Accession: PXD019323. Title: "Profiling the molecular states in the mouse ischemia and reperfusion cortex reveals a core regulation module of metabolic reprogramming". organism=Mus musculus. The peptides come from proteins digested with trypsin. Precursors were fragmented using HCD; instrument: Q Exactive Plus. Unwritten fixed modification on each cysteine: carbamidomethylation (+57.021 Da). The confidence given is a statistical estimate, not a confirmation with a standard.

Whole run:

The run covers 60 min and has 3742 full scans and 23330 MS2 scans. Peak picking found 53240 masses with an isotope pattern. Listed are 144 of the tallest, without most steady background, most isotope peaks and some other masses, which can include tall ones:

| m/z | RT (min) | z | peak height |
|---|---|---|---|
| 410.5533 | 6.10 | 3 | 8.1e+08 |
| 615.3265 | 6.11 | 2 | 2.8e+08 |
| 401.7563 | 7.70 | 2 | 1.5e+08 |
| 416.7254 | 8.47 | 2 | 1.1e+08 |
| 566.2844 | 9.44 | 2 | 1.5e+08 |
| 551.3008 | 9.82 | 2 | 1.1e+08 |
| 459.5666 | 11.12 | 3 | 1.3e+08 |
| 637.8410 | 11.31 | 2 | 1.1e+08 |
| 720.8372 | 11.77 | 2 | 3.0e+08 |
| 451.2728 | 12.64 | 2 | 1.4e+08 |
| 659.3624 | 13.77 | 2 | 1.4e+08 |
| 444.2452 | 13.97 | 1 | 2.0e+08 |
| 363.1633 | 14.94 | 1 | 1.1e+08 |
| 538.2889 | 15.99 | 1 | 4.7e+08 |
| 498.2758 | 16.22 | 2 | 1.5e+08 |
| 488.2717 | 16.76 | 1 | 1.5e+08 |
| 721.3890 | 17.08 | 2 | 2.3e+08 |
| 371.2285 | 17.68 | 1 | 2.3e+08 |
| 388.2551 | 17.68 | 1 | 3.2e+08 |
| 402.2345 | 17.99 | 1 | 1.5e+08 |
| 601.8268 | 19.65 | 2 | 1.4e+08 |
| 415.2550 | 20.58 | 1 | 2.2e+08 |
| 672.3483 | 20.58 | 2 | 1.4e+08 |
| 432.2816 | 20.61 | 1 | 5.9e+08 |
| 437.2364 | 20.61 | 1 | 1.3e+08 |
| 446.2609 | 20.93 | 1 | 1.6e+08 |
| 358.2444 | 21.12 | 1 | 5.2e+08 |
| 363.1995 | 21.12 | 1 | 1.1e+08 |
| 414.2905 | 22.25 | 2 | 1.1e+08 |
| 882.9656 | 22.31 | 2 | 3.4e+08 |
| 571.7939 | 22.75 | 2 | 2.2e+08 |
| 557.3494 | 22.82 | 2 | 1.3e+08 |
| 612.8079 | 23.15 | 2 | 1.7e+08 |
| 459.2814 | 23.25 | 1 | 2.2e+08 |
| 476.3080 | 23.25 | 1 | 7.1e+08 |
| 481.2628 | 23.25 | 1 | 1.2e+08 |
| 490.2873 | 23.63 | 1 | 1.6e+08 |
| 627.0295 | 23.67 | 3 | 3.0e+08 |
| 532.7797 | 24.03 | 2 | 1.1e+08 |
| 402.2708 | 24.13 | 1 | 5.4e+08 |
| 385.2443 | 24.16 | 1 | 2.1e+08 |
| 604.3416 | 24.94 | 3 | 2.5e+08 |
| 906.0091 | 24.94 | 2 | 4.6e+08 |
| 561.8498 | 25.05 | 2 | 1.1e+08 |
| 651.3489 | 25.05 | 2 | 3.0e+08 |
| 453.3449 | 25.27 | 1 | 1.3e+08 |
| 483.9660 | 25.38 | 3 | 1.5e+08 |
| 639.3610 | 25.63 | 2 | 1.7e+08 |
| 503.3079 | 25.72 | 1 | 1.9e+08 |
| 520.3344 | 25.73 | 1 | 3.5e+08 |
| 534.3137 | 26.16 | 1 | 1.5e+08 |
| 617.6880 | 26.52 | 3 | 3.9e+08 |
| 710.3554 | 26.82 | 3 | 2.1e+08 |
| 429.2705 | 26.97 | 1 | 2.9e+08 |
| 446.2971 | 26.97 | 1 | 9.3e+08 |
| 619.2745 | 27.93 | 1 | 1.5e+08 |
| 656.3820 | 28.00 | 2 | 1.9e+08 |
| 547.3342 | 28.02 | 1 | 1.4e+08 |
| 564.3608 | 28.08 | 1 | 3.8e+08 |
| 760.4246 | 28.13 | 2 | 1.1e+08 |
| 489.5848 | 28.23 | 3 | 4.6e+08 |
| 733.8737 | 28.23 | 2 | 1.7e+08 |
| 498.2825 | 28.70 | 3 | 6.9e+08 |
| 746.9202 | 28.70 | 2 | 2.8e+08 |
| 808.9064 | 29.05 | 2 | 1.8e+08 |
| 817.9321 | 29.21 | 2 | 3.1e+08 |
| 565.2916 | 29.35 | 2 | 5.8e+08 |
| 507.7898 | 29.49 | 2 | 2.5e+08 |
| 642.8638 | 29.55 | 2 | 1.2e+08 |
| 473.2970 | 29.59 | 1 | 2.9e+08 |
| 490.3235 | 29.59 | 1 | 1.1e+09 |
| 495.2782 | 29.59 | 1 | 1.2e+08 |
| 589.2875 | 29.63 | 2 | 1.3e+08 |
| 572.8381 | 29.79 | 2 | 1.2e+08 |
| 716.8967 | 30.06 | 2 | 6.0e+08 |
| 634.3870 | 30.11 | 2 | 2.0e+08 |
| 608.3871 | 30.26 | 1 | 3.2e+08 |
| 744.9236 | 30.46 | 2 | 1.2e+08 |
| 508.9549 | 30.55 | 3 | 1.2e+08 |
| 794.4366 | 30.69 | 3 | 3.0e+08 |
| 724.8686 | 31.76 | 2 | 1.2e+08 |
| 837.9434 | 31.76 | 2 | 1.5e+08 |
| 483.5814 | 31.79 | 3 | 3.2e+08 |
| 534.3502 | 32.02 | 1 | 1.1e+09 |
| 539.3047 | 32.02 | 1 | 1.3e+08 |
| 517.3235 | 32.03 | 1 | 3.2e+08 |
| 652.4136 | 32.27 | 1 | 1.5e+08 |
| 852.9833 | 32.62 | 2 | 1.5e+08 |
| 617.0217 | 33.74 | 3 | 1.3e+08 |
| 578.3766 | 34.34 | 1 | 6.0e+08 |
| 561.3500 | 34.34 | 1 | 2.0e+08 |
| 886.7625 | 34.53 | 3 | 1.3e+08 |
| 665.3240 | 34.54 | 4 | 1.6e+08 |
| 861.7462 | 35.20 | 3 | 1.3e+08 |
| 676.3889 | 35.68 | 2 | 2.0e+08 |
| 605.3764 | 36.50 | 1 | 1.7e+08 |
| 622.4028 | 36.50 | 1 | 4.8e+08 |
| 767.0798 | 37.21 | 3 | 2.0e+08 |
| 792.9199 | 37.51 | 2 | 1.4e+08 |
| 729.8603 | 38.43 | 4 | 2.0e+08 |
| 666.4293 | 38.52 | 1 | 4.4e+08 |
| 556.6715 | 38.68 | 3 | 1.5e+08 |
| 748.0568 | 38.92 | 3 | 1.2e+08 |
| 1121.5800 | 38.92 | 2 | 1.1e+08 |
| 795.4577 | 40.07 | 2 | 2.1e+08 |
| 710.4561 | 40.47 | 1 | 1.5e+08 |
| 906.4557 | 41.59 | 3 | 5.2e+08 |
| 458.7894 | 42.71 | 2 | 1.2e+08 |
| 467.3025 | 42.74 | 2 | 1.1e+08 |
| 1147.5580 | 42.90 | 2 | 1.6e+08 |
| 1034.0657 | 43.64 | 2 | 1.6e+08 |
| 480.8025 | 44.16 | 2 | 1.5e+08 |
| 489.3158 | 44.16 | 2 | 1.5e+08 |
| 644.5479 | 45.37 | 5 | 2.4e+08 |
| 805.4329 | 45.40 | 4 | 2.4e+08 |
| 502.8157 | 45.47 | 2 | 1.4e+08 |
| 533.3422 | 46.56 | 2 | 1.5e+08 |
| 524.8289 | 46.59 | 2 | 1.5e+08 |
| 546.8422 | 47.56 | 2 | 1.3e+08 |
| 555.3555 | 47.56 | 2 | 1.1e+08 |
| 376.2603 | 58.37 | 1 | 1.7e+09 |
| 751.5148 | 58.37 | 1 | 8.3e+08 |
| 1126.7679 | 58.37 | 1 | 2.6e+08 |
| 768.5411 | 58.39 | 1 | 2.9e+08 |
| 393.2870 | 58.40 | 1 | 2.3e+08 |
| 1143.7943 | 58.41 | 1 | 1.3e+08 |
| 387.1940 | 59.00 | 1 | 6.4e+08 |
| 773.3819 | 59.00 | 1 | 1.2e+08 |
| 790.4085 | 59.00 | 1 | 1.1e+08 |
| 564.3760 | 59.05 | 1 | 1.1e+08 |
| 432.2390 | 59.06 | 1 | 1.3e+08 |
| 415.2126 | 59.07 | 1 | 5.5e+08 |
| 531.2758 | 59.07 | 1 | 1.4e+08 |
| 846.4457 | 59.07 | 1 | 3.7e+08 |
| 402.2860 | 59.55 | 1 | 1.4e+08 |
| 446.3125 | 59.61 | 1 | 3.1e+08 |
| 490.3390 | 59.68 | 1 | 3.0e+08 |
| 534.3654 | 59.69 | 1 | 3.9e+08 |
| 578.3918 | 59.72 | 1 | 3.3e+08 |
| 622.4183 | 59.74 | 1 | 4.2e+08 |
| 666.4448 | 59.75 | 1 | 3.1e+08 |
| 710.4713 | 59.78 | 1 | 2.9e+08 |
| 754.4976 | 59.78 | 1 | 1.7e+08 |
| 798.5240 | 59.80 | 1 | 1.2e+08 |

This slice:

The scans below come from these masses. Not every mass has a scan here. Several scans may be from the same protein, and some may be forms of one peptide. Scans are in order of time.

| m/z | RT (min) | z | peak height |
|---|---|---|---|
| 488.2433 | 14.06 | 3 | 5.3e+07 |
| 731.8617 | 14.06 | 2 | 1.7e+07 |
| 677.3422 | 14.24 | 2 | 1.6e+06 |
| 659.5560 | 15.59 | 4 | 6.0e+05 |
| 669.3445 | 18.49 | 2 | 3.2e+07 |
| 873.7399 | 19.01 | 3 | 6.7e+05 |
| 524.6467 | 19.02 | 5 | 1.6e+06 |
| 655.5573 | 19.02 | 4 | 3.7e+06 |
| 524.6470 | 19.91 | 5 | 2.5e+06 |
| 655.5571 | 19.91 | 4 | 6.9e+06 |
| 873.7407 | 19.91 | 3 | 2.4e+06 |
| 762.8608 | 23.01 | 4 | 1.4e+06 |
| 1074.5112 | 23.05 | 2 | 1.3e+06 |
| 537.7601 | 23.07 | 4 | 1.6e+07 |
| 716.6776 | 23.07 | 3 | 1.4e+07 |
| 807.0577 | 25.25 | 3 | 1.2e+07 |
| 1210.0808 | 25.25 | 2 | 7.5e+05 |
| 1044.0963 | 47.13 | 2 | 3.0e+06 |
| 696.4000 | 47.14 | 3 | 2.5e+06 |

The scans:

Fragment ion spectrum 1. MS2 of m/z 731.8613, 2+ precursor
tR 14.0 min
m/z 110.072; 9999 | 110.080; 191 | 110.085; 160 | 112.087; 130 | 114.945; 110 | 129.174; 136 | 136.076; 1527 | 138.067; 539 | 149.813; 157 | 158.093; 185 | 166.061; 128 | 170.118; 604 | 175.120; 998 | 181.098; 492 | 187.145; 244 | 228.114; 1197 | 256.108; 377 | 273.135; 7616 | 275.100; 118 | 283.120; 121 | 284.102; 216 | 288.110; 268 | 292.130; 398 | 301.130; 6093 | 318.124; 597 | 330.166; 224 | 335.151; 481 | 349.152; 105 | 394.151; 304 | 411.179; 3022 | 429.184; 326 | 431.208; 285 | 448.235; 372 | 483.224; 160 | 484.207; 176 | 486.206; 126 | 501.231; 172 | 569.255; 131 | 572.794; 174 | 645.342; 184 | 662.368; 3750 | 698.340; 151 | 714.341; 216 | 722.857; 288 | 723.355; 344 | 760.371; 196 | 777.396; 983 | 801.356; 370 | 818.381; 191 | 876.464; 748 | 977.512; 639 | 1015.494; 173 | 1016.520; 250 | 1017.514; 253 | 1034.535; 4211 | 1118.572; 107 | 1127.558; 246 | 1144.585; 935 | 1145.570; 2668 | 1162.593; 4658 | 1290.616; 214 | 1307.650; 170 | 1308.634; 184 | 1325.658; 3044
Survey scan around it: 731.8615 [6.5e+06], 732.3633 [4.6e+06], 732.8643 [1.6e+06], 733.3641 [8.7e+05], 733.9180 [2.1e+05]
Assignments: 175.120 is y1 +R, 335.151 is y2 +C, 448.235 is y3 +L, 662.368 is y4 +K(+86.04), 777.396 is y5 +D, 876.464 is y6 +V, 977.512 is y7 +T, 1034.535 is y8 +G, 1162.593 is y9 +Q, 1325.658 is y10 +Y, 301.130 is b2 +HY, 486.206 is b4 +QG, 801.356 is b7 +TVD, 1015.494 is b8 +K(+86.04), 158.093 is y1-NH3, 318.124 is y2-NH3, 431.208 is y3-NH3, 645.342 is y4-NH3, 760.371 is y5-NH3, 1016.520 is y8-H2O, 1017.514 is y8-NH3, 1144.585 is y9-H2O, 1145.570 is y9-NH3, 572.794 is y9-H2O++, 1307.650 is y10-H2O, 1308.634 is y10-NH3, 283.120 is b2-H2O, 411.179 is b3-H2O, 273.135 is a2, 722.857 is prec-H2O++, 723.355 is prec-NH3++, 292.130 is int YQ, 330.166 is int DK(+86.04), 349.152 is int YQG, 110.072 is imm H, 112.087 is imm R-NH3, 136.076 is imm Y
Call: HYQGTVDK(+86.04)LCR, probability 90%

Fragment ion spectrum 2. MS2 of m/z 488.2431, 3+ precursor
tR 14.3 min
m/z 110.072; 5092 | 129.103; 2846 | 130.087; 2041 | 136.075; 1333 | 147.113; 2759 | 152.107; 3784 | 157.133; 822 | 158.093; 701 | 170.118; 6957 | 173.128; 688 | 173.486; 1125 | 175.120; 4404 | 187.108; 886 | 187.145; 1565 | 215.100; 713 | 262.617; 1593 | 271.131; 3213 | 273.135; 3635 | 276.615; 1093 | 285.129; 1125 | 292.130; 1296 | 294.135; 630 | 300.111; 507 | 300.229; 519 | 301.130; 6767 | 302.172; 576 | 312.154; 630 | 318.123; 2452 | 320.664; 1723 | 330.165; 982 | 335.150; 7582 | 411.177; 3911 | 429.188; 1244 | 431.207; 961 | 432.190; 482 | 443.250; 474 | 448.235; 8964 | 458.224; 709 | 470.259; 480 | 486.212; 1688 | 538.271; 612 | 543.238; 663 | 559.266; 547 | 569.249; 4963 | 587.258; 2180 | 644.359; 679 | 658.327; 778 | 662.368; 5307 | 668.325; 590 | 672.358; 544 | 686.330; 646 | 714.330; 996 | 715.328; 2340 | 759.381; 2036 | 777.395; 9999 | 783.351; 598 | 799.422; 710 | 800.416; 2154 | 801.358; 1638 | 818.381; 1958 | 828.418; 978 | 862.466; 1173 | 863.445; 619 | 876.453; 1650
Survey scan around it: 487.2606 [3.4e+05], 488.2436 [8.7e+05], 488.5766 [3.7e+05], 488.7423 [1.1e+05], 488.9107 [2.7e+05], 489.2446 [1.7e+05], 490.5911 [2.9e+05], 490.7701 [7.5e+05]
The same neutral mass as scan 1, at another charge and at about the same time. The peaks in common include scan 1's b2, b4, b7, y1, y2, y3, y4 and y5.
Assignments: 175.120 is y1 +R, 335.150 is y2 +C, 448.235 is y3 +L, 662.368 is y4 +K(+86.04), 777.395 is y5 +D, 301.130 is b2 +HY, 429.188 is b3 +Q, 215.100 is b3++, 486.212 is b4 +G, 587.258 is b5 +T, 294.135 is b5++, 686.330 is b6 +V, 801.358 is b7 +D, 158.093 is y1-NH3, 318.123 is y2-NH3, 431.207 is y3-NH3, 644.359 is y4-H2O, 759.381 is y5-H2O, 411.177 is b3-H2O, 569.249 is b5-H2O, 285.129 is b5-H2O++, 783.351 is b7-H2O, 273.135 is a2, 559.266 is a5, 292.130 is int YQ, 302.172 is int DK(+86.04)-CO, 330.165 is int DK(+86.04), 443.250 is int DK(+86.04)L, 110.072 is imm H, 136.075 is imm Y
Call: HYQGTVDK(+86.04)LCR, probability 90%

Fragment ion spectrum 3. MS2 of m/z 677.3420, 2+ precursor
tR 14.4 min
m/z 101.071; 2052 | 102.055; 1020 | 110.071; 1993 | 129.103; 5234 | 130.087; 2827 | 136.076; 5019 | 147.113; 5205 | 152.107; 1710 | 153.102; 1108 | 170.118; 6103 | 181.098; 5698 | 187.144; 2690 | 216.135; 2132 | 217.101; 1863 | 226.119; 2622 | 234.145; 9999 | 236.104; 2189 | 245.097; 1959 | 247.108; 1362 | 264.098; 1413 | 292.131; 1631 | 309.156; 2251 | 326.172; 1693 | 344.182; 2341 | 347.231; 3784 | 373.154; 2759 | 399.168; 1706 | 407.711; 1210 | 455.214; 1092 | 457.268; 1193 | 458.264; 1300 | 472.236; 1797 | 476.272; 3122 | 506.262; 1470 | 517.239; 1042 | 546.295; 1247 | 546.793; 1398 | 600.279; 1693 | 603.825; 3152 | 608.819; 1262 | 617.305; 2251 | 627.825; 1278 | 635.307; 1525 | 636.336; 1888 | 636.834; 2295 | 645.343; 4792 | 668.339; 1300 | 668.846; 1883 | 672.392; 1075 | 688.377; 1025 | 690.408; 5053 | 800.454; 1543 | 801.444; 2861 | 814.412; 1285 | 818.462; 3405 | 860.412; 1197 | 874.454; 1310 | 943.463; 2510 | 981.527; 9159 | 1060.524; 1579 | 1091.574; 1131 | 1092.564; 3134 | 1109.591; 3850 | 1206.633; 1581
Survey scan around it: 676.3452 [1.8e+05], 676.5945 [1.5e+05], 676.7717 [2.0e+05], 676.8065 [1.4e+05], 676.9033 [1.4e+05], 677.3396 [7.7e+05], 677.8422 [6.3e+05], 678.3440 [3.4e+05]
Assignments: 147.113 is y1 +K, 234.145 is y2 +S, 347.231 is y3 +L, 476.272 is y4 +E, 690.408 is y5 +K(+86.04), 818.462 is y6 +Q, 981.527 is y7 +Y, 1109.591 is y8 +Q, 1206.633 is y9 +P, 603.825 is y9++, 245.097 is b2 +M(+15.99)P, 373.154 is b3 +Q, 129.103 is y1-H2O, 130.087 is y1-NH3, 216.135 is y2-H2O, 458.264 is y4-H2O, 672.392 is y5-H2O, 800.454 is y6-H2O, 801.444 is y6-NH3, 1091.574 is y8-H2O, 1092.564 is y8-NH3, 546.295 is y8-H2O++, 546.793 is y8-NH3++, 181.098 is b2-CH4SO, 309.156 is b3-CH4SO, 600.279 is b5-CH4SO, 814.412 is b6-CH4SO, 860.412 is b6-H2O, 217.101 is a2, 645.343 is prec-CH4SO++, 668.339 is prec-H2O++, 226.119 is int PQ, 292.131 is int QY, 326.172 is int K(+86.04)E-H2O, 344.182 is int K(+86.04)E, 457.268 is int K(+86.04)EL, 506.262 is int YQK(+86.04), 517.239 is int PQYQ, 635.307 is int YQK(+86.04)E, 101.071 is imm Q, 102.055 is imm E, 136.076 is imm Y, 668.846 is prec-H2O++ isotope
Call: M(+15.99)PQYQK(+86.04)ELSK, probability 90%

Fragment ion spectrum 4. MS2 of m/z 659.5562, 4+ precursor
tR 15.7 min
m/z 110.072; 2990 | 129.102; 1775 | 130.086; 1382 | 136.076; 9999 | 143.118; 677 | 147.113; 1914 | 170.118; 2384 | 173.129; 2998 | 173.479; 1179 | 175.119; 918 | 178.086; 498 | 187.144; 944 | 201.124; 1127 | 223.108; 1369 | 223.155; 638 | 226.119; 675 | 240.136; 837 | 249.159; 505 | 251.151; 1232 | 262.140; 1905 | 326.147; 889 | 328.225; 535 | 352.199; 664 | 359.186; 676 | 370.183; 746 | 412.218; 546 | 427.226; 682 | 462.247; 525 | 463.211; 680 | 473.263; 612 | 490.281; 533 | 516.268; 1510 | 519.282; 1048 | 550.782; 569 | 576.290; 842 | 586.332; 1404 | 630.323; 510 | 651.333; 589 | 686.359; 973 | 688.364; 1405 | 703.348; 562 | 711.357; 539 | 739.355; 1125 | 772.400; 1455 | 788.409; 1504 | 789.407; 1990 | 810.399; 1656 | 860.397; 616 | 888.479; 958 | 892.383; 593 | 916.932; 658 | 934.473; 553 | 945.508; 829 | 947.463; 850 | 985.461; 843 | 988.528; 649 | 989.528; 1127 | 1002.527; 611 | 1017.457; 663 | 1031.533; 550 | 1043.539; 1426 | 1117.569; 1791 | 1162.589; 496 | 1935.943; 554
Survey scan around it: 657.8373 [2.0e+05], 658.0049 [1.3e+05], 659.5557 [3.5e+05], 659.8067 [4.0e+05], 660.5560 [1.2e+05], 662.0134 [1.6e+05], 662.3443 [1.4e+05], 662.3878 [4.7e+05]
Assignments: 147.113 is y1 +K, 262.140 is y2 +D, 519.282 is y5 +GTV, 810.399 is y7 +YQ, 947.463 is y8 +H, 892.383 is y14++, 1017.457 is y16++ +HL, 739.355 is b6, 370.183 is b6++, 462.247 is b8++ +LA, 129.102 is y1-H2O, 130.086 is y1-NH3, 985.461 is y16-CH4SO++, 223.108 is a2, 711.357 is a6, 326.147 is int STH, 352.199 is int THL, 110.072 is imm H, 136.076 is imm Y
Call: YSTHLHLAEDCM(+15.99)K(+86.04)HYQGTVDK, probability 40%

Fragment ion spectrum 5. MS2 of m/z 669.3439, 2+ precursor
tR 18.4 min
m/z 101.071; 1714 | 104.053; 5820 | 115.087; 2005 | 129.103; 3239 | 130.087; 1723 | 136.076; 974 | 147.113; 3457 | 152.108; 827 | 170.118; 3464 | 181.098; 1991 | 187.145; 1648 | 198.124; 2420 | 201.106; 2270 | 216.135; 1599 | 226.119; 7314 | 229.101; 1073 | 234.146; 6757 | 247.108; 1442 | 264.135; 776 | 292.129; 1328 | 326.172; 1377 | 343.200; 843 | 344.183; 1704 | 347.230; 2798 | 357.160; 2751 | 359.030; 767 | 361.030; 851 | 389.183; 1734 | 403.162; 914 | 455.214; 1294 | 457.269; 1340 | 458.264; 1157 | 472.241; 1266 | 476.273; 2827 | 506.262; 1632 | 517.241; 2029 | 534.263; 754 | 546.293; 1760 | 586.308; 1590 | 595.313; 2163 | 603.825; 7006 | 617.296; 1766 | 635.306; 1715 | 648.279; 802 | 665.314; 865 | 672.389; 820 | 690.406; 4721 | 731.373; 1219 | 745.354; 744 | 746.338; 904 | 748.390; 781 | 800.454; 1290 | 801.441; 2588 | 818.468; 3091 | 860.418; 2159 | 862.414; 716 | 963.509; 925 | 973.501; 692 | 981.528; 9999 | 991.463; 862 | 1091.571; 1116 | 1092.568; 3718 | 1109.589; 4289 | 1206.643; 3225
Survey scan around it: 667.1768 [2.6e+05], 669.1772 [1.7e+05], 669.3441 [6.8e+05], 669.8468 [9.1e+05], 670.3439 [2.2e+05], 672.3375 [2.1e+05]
Compared with scan 3, this peptide measures about 16.00 Da lighter. Recurring here: that scan's y3, y4, y5, y6, y7, y8, y9 and y9++. Shifted by that mass: scan 3's b2 to 229.101, b3 to 357.160.
Assignments: 147.113 is y1 +K, 234.146 is y2 +S, 347.230 is y3 +L, 476.273 is y4 +E, 690.406 is y5 +K(+86.04), 818.468 is y6 +Q, 981.528 is y7 +Y, 1109.589 is y8 +Q, 1206.643 is y9 +P, 603.825 is y9++, 229.101 is b2 +MP, 357.160 is b3 +Q, 648.279 is b5 +YQ, 862.414 is b6 +K(+86.04), 991.463 is b7 +E, 129.103 is y1-H2O, 130.087 is y1-NH3, 216.135 is y2-H2O, 458.264 is y4-H2O, 672.389 is y5-H2O, 800.454 is y6-H2O, 801.441 is y6-NH3, 963.509 is y7-H2O, 1091.571 is y8-H2O, 1092.568 is y8-NH3, 546.293 is y8-H2O++, 595.313 is y9-NH3++, 201.106 is a2, 198.124 is int PQ-CO, 226.119 is int PQ, 264.135 is int QY-CO, 292.129 is int QY, 326.172 is int K(+86.04)E-H2O, 343.200 is int QK(+86.04), 344.183 is int K(+86.04)E, 389.183 is int PQY, 457.269 is int K(+86.04)EL, 472.241 is int QK(+86.04)E, 506.262 is int YQK(+86.04), 517.241 is int PQYQ, 635.306 is int YQK(+86.04)E, 731.373 is int PQYQK(+86.04), 860.418 is int PQYQK(+86.04)E, 101.071 is imm Q, 104.053 is imm M, 136.076 is imm Y
Call: MPQYQK(+86.04)ELSK, probability 90%

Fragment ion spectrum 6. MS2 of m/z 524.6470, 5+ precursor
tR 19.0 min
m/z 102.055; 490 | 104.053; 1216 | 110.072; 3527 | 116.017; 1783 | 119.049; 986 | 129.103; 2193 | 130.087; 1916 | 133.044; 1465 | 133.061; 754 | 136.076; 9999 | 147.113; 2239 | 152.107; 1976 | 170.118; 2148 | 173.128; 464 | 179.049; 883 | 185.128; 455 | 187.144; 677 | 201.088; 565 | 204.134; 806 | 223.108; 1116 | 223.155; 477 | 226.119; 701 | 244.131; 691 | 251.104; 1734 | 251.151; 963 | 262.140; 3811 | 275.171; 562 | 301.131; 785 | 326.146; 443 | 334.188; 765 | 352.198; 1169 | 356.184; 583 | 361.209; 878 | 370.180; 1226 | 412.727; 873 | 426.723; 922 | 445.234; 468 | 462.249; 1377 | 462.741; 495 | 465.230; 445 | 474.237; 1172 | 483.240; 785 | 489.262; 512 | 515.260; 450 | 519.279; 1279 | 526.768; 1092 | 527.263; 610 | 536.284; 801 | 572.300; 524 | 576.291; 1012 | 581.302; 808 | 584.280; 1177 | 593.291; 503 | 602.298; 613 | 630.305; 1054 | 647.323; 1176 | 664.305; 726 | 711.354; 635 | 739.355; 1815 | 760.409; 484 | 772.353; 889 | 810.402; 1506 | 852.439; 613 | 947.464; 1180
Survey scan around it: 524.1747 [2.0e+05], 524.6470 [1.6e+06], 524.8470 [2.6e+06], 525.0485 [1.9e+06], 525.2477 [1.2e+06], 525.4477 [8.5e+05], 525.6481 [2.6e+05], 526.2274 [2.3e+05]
Assignments: 147.113 is y1 +K, 262.140 is y2 +D, 361.209 is y3 +V, 462.249 is y4 +T, 519.279 is y5 +G, 810.402 is y7 +YQ, 947.464 is y8 +H, 474.237 is y8++, 581.302 is y9++ +K(+86.04), 251.104 is b2 +YS, 602.298 is b5 +THL, 739.355 is b6 +H, 370.180 is b6++, 852.439 is b7 +L, 426.723 is b7++, 526.768 is b9++ +AE, 584.280 is b10++ +D, 129.103 is y1-H2O, 130.087 is y1-NH3, 244.131 is y2-H2O, 445.234 is y4-NH3, 630.305 is y6-NH3, 465.230 is y8-H2O++, 572.300 is y9-H2O++, 223.108 is a2, 185.128 is int LA, 201.088 is int AE, 223.155 is int HL-CO, 251.151 is int HL, 301.131 is int HY, 326.146 is int STH, 352.198 is int K(+86.04)H, 483.240 is int MK(+86.04)H, 489.262 is int THLH, 515.260 is int K(+86.04)HY, 102.055 is imm E, 104.053 is imm M, 110.072 is imm H, 133.044 is imm C(cam), 136.076 is imm Y
Call: YSTHLHLAEDCMK(+86.04)HYQGTVDK, probability 90%

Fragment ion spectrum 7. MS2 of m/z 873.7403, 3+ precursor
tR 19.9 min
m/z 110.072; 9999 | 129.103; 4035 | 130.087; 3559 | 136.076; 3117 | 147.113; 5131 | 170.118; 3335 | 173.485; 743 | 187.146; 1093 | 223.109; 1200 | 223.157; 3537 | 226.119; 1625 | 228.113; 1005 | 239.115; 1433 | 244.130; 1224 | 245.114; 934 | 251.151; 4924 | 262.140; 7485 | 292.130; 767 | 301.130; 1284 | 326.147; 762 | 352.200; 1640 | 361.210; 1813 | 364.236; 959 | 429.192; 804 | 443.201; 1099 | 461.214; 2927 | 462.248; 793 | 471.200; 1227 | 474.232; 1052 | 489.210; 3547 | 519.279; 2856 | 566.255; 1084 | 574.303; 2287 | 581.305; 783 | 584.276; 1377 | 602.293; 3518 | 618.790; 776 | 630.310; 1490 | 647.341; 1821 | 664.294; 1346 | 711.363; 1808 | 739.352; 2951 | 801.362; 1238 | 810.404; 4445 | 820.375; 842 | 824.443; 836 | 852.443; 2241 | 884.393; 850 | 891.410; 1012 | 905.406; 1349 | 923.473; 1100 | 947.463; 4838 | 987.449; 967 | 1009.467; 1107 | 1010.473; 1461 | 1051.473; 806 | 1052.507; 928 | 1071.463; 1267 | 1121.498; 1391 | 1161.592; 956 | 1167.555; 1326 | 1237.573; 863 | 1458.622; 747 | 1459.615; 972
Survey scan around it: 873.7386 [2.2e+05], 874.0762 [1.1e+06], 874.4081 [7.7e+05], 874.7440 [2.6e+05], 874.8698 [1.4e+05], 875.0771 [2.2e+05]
The same neutral mass as scan 6, in a different charge state. Recurring here: scan 6's y2, y3, y4, y5, y7, y8, y8++ and y9++.
Assignments: 147.113 is y1 +K, 262.140 is y2 +D, 361.210 is y3 +V, 462.248 is y4 +T, 519.279 is y5 +G, 647.341 is y6 +Q, 810.404 is y7 +Y, 947.463 is y8 +H, 474.232 is y8++, 1161.592 is y9 +K(+86.04), 581.305 is y9++, 884.393 is y14++, 1009.467 is y16++ +HL, 489.210 is b4, 602.293 is b5 +L, 739.352 is b6 +H, 852.443 is b7 +L, 923.473 is b8 +A, 1052.507 is b9 +E, 1167.555 is b10 +D, 584.276 is b10++, 664.294 is b11++ +C, 1458.622 is b12 +M, 905.406 is b14++ +K(+86.04)H, 129.103 is y1-H2O, 130.087 is y1-NH3, 244.130 is y2-H2O, 245.114 is y2-NH3, 630.310 is y6-NH3, 471.200 is b4-H2O, 1121.498 is b18-NH3++, 223.109 is a2, 461.214 is a4, 574.303 is a5, 711.363 is a6, 824.443 is a7, 223.157 is int HL-CO, 239.115 is int TH, 251.151 is int HL, 292.130 is int YQ, 301.130 is int HY, 326.147 is int STH, 352.200 is int K(+86.04)H, 364.236 is int LHL, 429.192 is int HYQ, 110.072 is imm H, 136.076 is imm Y, 1459.615 is b12 isotope
Call: YSTHLHLAEDCMK(+86.04)HYQGTVDK, probability 90%

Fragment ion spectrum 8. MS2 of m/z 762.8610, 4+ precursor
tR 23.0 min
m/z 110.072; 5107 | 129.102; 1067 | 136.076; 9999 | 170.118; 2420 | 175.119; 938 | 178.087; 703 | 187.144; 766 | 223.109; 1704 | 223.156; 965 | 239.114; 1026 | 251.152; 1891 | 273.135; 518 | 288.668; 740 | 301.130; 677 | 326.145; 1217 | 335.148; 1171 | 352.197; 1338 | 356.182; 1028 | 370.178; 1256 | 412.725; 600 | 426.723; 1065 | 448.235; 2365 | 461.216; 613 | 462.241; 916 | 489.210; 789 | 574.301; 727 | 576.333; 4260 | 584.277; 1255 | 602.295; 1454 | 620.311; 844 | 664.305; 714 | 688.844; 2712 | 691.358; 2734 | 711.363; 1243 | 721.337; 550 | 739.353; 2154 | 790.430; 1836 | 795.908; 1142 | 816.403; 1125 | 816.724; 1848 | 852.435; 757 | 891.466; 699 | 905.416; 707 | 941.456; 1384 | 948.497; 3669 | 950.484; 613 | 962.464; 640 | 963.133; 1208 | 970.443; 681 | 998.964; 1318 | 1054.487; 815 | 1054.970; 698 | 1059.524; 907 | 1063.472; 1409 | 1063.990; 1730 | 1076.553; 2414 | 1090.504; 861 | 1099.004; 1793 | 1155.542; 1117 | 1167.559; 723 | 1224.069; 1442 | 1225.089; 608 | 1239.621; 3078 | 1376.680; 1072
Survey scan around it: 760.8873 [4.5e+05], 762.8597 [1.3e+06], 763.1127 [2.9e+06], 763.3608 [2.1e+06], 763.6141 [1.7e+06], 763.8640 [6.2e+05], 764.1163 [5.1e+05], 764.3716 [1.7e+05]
Compared with scan 7, the neutral mass is about 429.22 Da heavier. The peaks in common include scan 7's b4, b5, b6, b7, b10, b10++ and b14++. Moved by the same mass: that scan's y1 to 576.333 (y4 here), y2 to 691.358 (y5 here), y3 to 790.430 (y6 here), y4 to 891.466 (y7 here), y5 to 948.497 (y8 here).
Assignments: 175.119 is y1 +R, 335.148 is y2 +C, 448.235 is y3 +L, 576.333 is y4 +K, 288.668 is y4++, 691.358 is y5 +D, 790.430 is y6 +V, 891.466 is y7 +T, 948.497 is y8 +G, 1076.553 is y9 +Q, 1239.621 is y10 +Y, 620.311 is y10++, 1376.680 is y11 +H, 688.844 is y11++, 795.908 is y12++ +K(+86.04), 941.456 is y14++ +CM, 998.964 is y15++ +D, 1063.472 is y16++ +E, 1099.004 is y17++ +A, 1155.542 is y18++ +L, 1224.069 is y19++ +H, 962.464 is y23+++, 489.210 is b4, 602.295 is b5 +L, 739.353 is b6 +H, 370.178 is b6++, 852.435 is b7 +L, 426.723 is b7++, 462.241 is b8++ +A, 1167.559 is b10 +ED, 584.277 is b10++, 905.416 is b14++, 1059.524 is y9-NH3, 1054.487 is y16-H2O++, 1054.970 is y16-NH3++, 721.337 is b6-H2O, 223.109 is a2, 461.216 is a4, 574.301 is a5, 711.363 is a6, 223.156 is int HL-CO, 239.114 is int TH, 251.152 is int HL, 273.135 is int HY-CO, 301.130 is int HY, 326.145 is int STH, 352.197 is int K(+86.04)H, 110.072 is imm H, 136.076 is imm Y
Call: YSTHLHLAEDCMK(+86.04)HYQGTVDKLCR, probability 90%

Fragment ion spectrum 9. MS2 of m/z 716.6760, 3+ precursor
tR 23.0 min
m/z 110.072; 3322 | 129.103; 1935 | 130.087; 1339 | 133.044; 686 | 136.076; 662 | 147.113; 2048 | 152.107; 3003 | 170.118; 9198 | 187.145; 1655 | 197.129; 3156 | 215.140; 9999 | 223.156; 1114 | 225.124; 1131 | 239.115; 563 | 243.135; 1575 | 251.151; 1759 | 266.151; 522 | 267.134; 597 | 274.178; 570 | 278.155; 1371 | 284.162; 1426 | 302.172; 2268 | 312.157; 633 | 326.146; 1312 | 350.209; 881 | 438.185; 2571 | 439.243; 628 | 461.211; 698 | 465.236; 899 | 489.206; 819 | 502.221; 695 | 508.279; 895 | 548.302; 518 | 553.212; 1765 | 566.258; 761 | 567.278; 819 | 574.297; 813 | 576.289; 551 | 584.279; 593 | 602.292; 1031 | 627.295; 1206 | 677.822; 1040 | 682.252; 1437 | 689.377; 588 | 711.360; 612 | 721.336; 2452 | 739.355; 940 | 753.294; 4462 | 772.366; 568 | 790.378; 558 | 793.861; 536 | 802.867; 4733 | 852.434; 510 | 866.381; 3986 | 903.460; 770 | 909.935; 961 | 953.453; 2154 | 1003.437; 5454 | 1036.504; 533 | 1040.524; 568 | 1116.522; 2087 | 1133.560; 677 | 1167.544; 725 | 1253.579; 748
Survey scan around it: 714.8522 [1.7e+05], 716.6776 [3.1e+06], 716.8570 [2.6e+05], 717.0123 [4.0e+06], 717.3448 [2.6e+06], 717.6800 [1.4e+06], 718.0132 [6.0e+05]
Assignments: 147.113 is y1 +K, 278.155 is y2 +M, 438.185 is y3 +C, 553.212 is y4 +D, 682.252 is y5 +E, 753.294 is y6 +A, 866.381 is y7 +L, 1003.437 is y8 +H, 502.221 is y8++, 1116.522 is y9 +L, 1253.579 is y10 +H, 627.295 is y10++, 677.822 is y11++ +T, 721.336 is y12++ +S, 802.867 is y13++ +Y, 909.935 is y14++ +K(+86.04), 953.453 is y15++ +S, 243.135 is b2 +EL, 129.103 is y1-H2O, 130.087 is y1-NH3, 793.861 is y13-H2O++, 225.124 is b2-H2O, 312.157 is b3-H2O, 215.140 is a2, 302.172 is a3, 223.156 is int HL-CO, 239.115 is int TH, 251.151 is int HL, 326.146 is int STH, 465.236 is int SK(+86.04)Y, 110.072 is imm H, 133.044 is imm C(cam), 136.076 is imm Y
Call: ELSK(+86.04)YSTHLHLAEDCMK, probability 90%

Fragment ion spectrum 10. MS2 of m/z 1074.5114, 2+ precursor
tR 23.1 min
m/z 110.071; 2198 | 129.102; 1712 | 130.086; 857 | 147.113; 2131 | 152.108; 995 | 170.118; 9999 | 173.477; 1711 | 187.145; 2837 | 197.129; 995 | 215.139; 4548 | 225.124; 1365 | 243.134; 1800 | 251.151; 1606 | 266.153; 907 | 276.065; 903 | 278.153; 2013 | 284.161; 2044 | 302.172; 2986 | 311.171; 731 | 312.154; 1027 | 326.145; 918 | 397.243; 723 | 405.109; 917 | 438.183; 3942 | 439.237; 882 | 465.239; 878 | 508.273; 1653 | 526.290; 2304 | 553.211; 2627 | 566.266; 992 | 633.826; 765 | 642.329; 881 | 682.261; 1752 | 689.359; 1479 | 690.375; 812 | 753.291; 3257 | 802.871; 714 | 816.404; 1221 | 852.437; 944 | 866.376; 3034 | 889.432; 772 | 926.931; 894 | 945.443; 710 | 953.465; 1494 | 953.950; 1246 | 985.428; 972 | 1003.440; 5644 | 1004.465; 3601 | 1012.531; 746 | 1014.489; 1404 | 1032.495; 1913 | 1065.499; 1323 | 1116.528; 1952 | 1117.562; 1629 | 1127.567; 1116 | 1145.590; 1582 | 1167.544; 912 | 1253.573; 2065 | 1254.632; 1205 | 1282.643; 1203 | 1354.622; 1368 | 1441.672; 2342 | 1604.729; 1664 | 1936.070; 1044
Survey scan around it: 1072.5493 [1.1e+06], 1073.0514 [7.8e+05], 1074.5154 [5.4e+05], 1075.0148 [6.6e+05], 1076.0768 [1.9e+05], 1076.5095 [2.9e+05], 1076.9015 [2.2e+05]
Same neutral mass as scan 9, at another charge and at about the same time. Recurring here: scan 9's y4, y5, y6, y7, y8, y9, y10 and y13++.
Assignments: 147.113 is y1 +K, 278.153 is y2 +M, 438.183 is y3 +C, 553.211 is y4 +D, 682.261 is y5 +E, 753.291 is y6 +A, 866.376 is y7 +L, 1003.440 is y8 +H, 1116.528 is y9 +L, 1253.573 is y10 +H, 1354.622 is y11 +T, 1441.672 is y12 +S, 1604.729 is y13 +Y, 802.871 is y13++, 243.134 is b2 +EL, 1032.495 is b8, 1145.590 is b9 +L, 1282.643 is b10 +H, 129.102 is y1-H2O, 130.086 is y1-NH3, 985.428 is y8-H2O, 225.124 is b2-H2O, 312.154 is b3-H2O, 526.290 is b4-H2O, 689.359 is b5-H2O, 1014.489 is b8-H2O, 1127.567 is b9-H2O, 926.931 is b15-H2O++, 215.139 is a2, 302.172 is a3, 1065.499 is prec-H2O++, 251.151 is int HL, 276.065 is int DC, 326.145 is int STH, 405.109 is int EDC, 110.071 is imm H
Call: ELSK(+86.04)YSTHLHLAEDCMK, probability 90%

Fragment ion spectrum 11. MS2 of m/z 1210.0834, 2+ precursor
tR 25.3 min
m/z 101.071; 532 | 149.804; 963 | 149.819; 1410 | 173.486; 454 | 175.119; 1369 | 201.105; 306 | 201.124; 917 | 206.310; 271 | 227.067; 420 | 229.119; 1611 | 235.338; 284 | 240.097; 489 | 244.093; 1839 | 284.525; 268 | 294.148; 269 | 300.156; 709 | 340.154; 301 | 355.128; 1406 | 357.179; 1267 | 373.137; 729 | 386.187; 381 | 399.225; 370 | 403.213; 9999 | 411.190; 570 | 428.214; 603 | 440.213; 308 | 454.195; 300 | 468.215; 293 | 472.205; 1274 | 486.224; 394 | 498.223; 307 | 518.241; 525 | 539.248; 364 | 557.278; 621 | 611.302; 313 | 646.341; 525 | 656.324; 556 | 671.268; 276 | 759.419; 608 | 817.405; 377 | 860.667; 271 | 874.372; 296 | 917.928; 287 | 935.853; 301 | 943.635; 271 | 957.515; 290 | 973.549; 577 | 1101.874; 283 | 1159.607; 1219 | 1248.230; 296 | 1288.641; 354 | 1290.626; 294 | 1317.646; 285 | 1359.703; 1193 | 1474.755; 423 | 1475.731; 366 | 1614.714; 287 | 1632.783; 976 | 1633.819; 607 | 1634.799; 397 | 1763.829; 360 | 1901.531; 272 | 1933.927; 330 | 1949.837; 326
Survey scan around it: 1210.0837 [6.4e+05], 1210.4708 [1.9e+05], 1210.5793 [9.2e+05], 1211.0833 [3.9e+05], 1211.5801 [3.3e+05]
Assignments: 175.119 is y1 +R, 403.213 is y3 +PM, 518.241 is y4 +D, 646.341 is y5 +K, 759.419 is y6 +I, 973.549 is y7 +K(+86.04), 1159.607 is y9 +GE, 1288.641 is y10 +E, 1359.703 is y11 +A, 1632.783 is y14 +GTD, 1763.829 is y15 +M, 917.928 is y16++ +A, 229.119 is b2 +VE, 357.179 is b3 +Q, 472.205 is b4 +D, 656.324 is b6 +LA, 386.187 is y3-NH3, 340.154 is b3-NH3, 454.195 is b4-H2O, 201.124 is a2, 244.093 is int QD, 300.156 is int DLA, 355.128 is int EQD-H2O, 373.137 is int EQD, 428.214 is int QDLA, 101.071 is imm Q
Call: VEQDLAMGTDAEGEK(+86.04)IKDPMR, probability 90%

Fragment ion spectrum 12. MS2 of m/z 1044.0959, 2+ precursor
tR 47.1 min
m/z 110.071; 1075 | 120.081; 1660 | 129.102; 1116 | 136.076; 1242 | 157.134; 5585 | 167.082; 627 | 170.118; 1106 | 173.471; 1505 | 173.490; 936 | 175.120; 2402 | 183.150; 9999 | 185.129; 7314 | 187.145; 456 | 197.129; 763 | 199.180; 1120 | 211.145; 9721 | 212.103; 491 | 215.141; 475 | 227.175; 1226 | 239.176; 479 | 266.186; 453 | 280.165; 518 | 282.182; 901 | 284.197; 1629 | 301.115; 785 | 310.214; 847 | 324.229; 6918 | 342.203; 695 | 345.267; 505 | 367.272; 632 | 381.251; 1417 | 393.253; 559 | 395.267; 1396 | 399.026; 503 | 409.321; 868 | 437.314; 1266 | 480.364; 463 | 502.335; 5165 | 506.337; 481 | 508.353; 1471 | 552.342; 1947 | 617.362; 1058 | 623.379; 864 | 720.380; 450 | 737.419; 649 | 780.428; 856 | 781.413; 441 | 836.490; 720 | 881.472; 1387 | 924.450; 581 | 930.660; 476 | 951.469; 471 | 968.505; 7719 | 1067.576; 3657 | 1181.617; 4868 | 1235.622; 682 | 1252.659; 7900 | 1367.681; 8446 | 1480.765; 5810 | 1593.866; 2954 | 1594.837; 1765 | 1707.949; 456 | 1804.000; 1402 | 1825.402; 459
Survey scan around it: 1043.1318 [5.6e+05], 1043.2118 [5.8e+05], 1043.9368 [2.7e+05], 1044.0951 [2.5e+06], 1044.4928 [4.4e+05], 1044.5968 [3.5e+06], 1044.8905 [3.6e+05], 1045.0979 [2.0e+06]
Assignments: 175.120 is y1 +R, 502.335 is y3 +K(+86.04)I, 617.362 is y4 +D, 780.428 is y5 +Y, 881.472 is y6 +T, 968.505 is y7 +S, 1067.576 is y8 +V, 1181.617 is y9 +N, 1252.659 is y10 +A, 1367.681 is y11 +D, 1480.765 is y12 +L, 1593.866 is y13 +L, 1804.000 is y15 +PI, 185.129 is b2 +AI, 284.197 is b3 +V, 381.251 is b4 +P, 1235.622 is y10-NH3, 266.186 is b3-H2O, 157.134 is a2, 183.150 is int PI-CO, 197.129 is int VP, 199.180 is int IL-CO, 211.145 is int PI, 227.175 is int IL, 301.115 is int DAN, 310.214 is int IVP, 324.229 is int PIL, 342.203 is int LLD, 437.314 is int PILL, 552.342 is int PILLD, 623.379 is int PILLDA, 136.076 is imm Y
Call: AIVPILLDANVSTYDK(+86.04)IR, probability 90%

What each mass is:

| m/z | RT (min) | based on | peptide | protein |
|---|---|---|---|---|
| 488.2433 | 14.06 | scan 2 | HYQGTVDK(+86.04)LCR | Stxbp1 |
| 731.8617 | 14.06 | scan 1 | HYQGTVDK(+86.04)LCR | Stxbp1 |
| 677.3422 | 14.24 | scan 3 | M(+15.99)PQYQK(+86.04)ELSK | Stxbp1 |
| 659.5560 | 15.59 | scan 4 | YSTHLHLAEDCM(+15.99)K(+86.04)HYQGTVDK (only a guess) | Stxbp1, if the peptide is right |
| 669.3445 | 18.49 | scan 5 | MPQYQK(+86.04)ELSK | Stxbp1 |
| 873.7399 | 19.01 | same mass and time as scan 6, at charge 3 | YSTHLHLAEDCMK(+86.04)HYQGTVDK | Stxbp1 |
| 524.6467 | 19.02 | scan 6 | YSTHLHLAEDCMK(+86.04)HYQGTVDK | Stxbp1 |
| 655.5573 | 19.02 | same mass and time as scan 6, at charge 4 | YSTHLHLAEDCMK(+86.04)HYQGTVDK | Stxbp1 |
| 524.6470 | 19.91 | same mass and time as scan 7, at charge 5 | YSTHLHLAEDCMK(+86.04)HYQGTVDK | Stxbp1 |
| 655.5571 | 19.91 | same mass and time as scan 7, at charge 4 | YSTHLHLAEDCMK(+86.04)HYQGTVDK | Stxbp1 |
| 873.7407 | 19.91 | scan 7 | YSTHLHLAEDCMK(+86.04)HYQGTVDK | Stxbp1 |
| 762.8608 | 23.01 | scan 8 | YSTHLHLAEDCMK(+86.04)HYQGTVDKLCR | Stxbp1 |
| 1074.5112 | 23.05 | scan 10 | ELSK(+86.04)YSTHLHLAEDCMK | Stxbp1 |
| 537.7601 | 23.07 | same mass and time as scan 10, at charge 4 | ELSK(+86.04)YSTHLHLAEDCMK | Stxbp1 |
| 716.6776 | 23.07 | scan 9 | ELSK(+86.04)YSTHLHLAEDCMK | Stxbp1 |
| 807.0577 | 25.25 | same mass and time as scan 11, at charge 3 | VEQDLAMGTDAEGEK(+86.04)IKDPMR | Stxbp1 |
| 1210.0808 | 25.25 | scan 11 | VEQDLAMGTDAEGEK(+86.04)IKDPMR | Stxbp1 |
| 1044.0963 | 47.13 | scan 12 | AIVPILLDANVSTYDK(+86.04)IR | Stxbp1 |
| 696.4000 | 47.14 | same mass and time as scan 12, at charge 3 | AIVPILLDANVSTYDK(+86.04)IR | Stxbp1 |

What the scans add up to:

- Scans 1, 2, 3, 5, 6, 7, 8, 9, 10, 11 and 12: 7 peptides of Syntaxin-binding protein 1 (Stxbp1, O08599). These scans cover residues 334-406 of its 594 residues. Scan 4 may belong here too.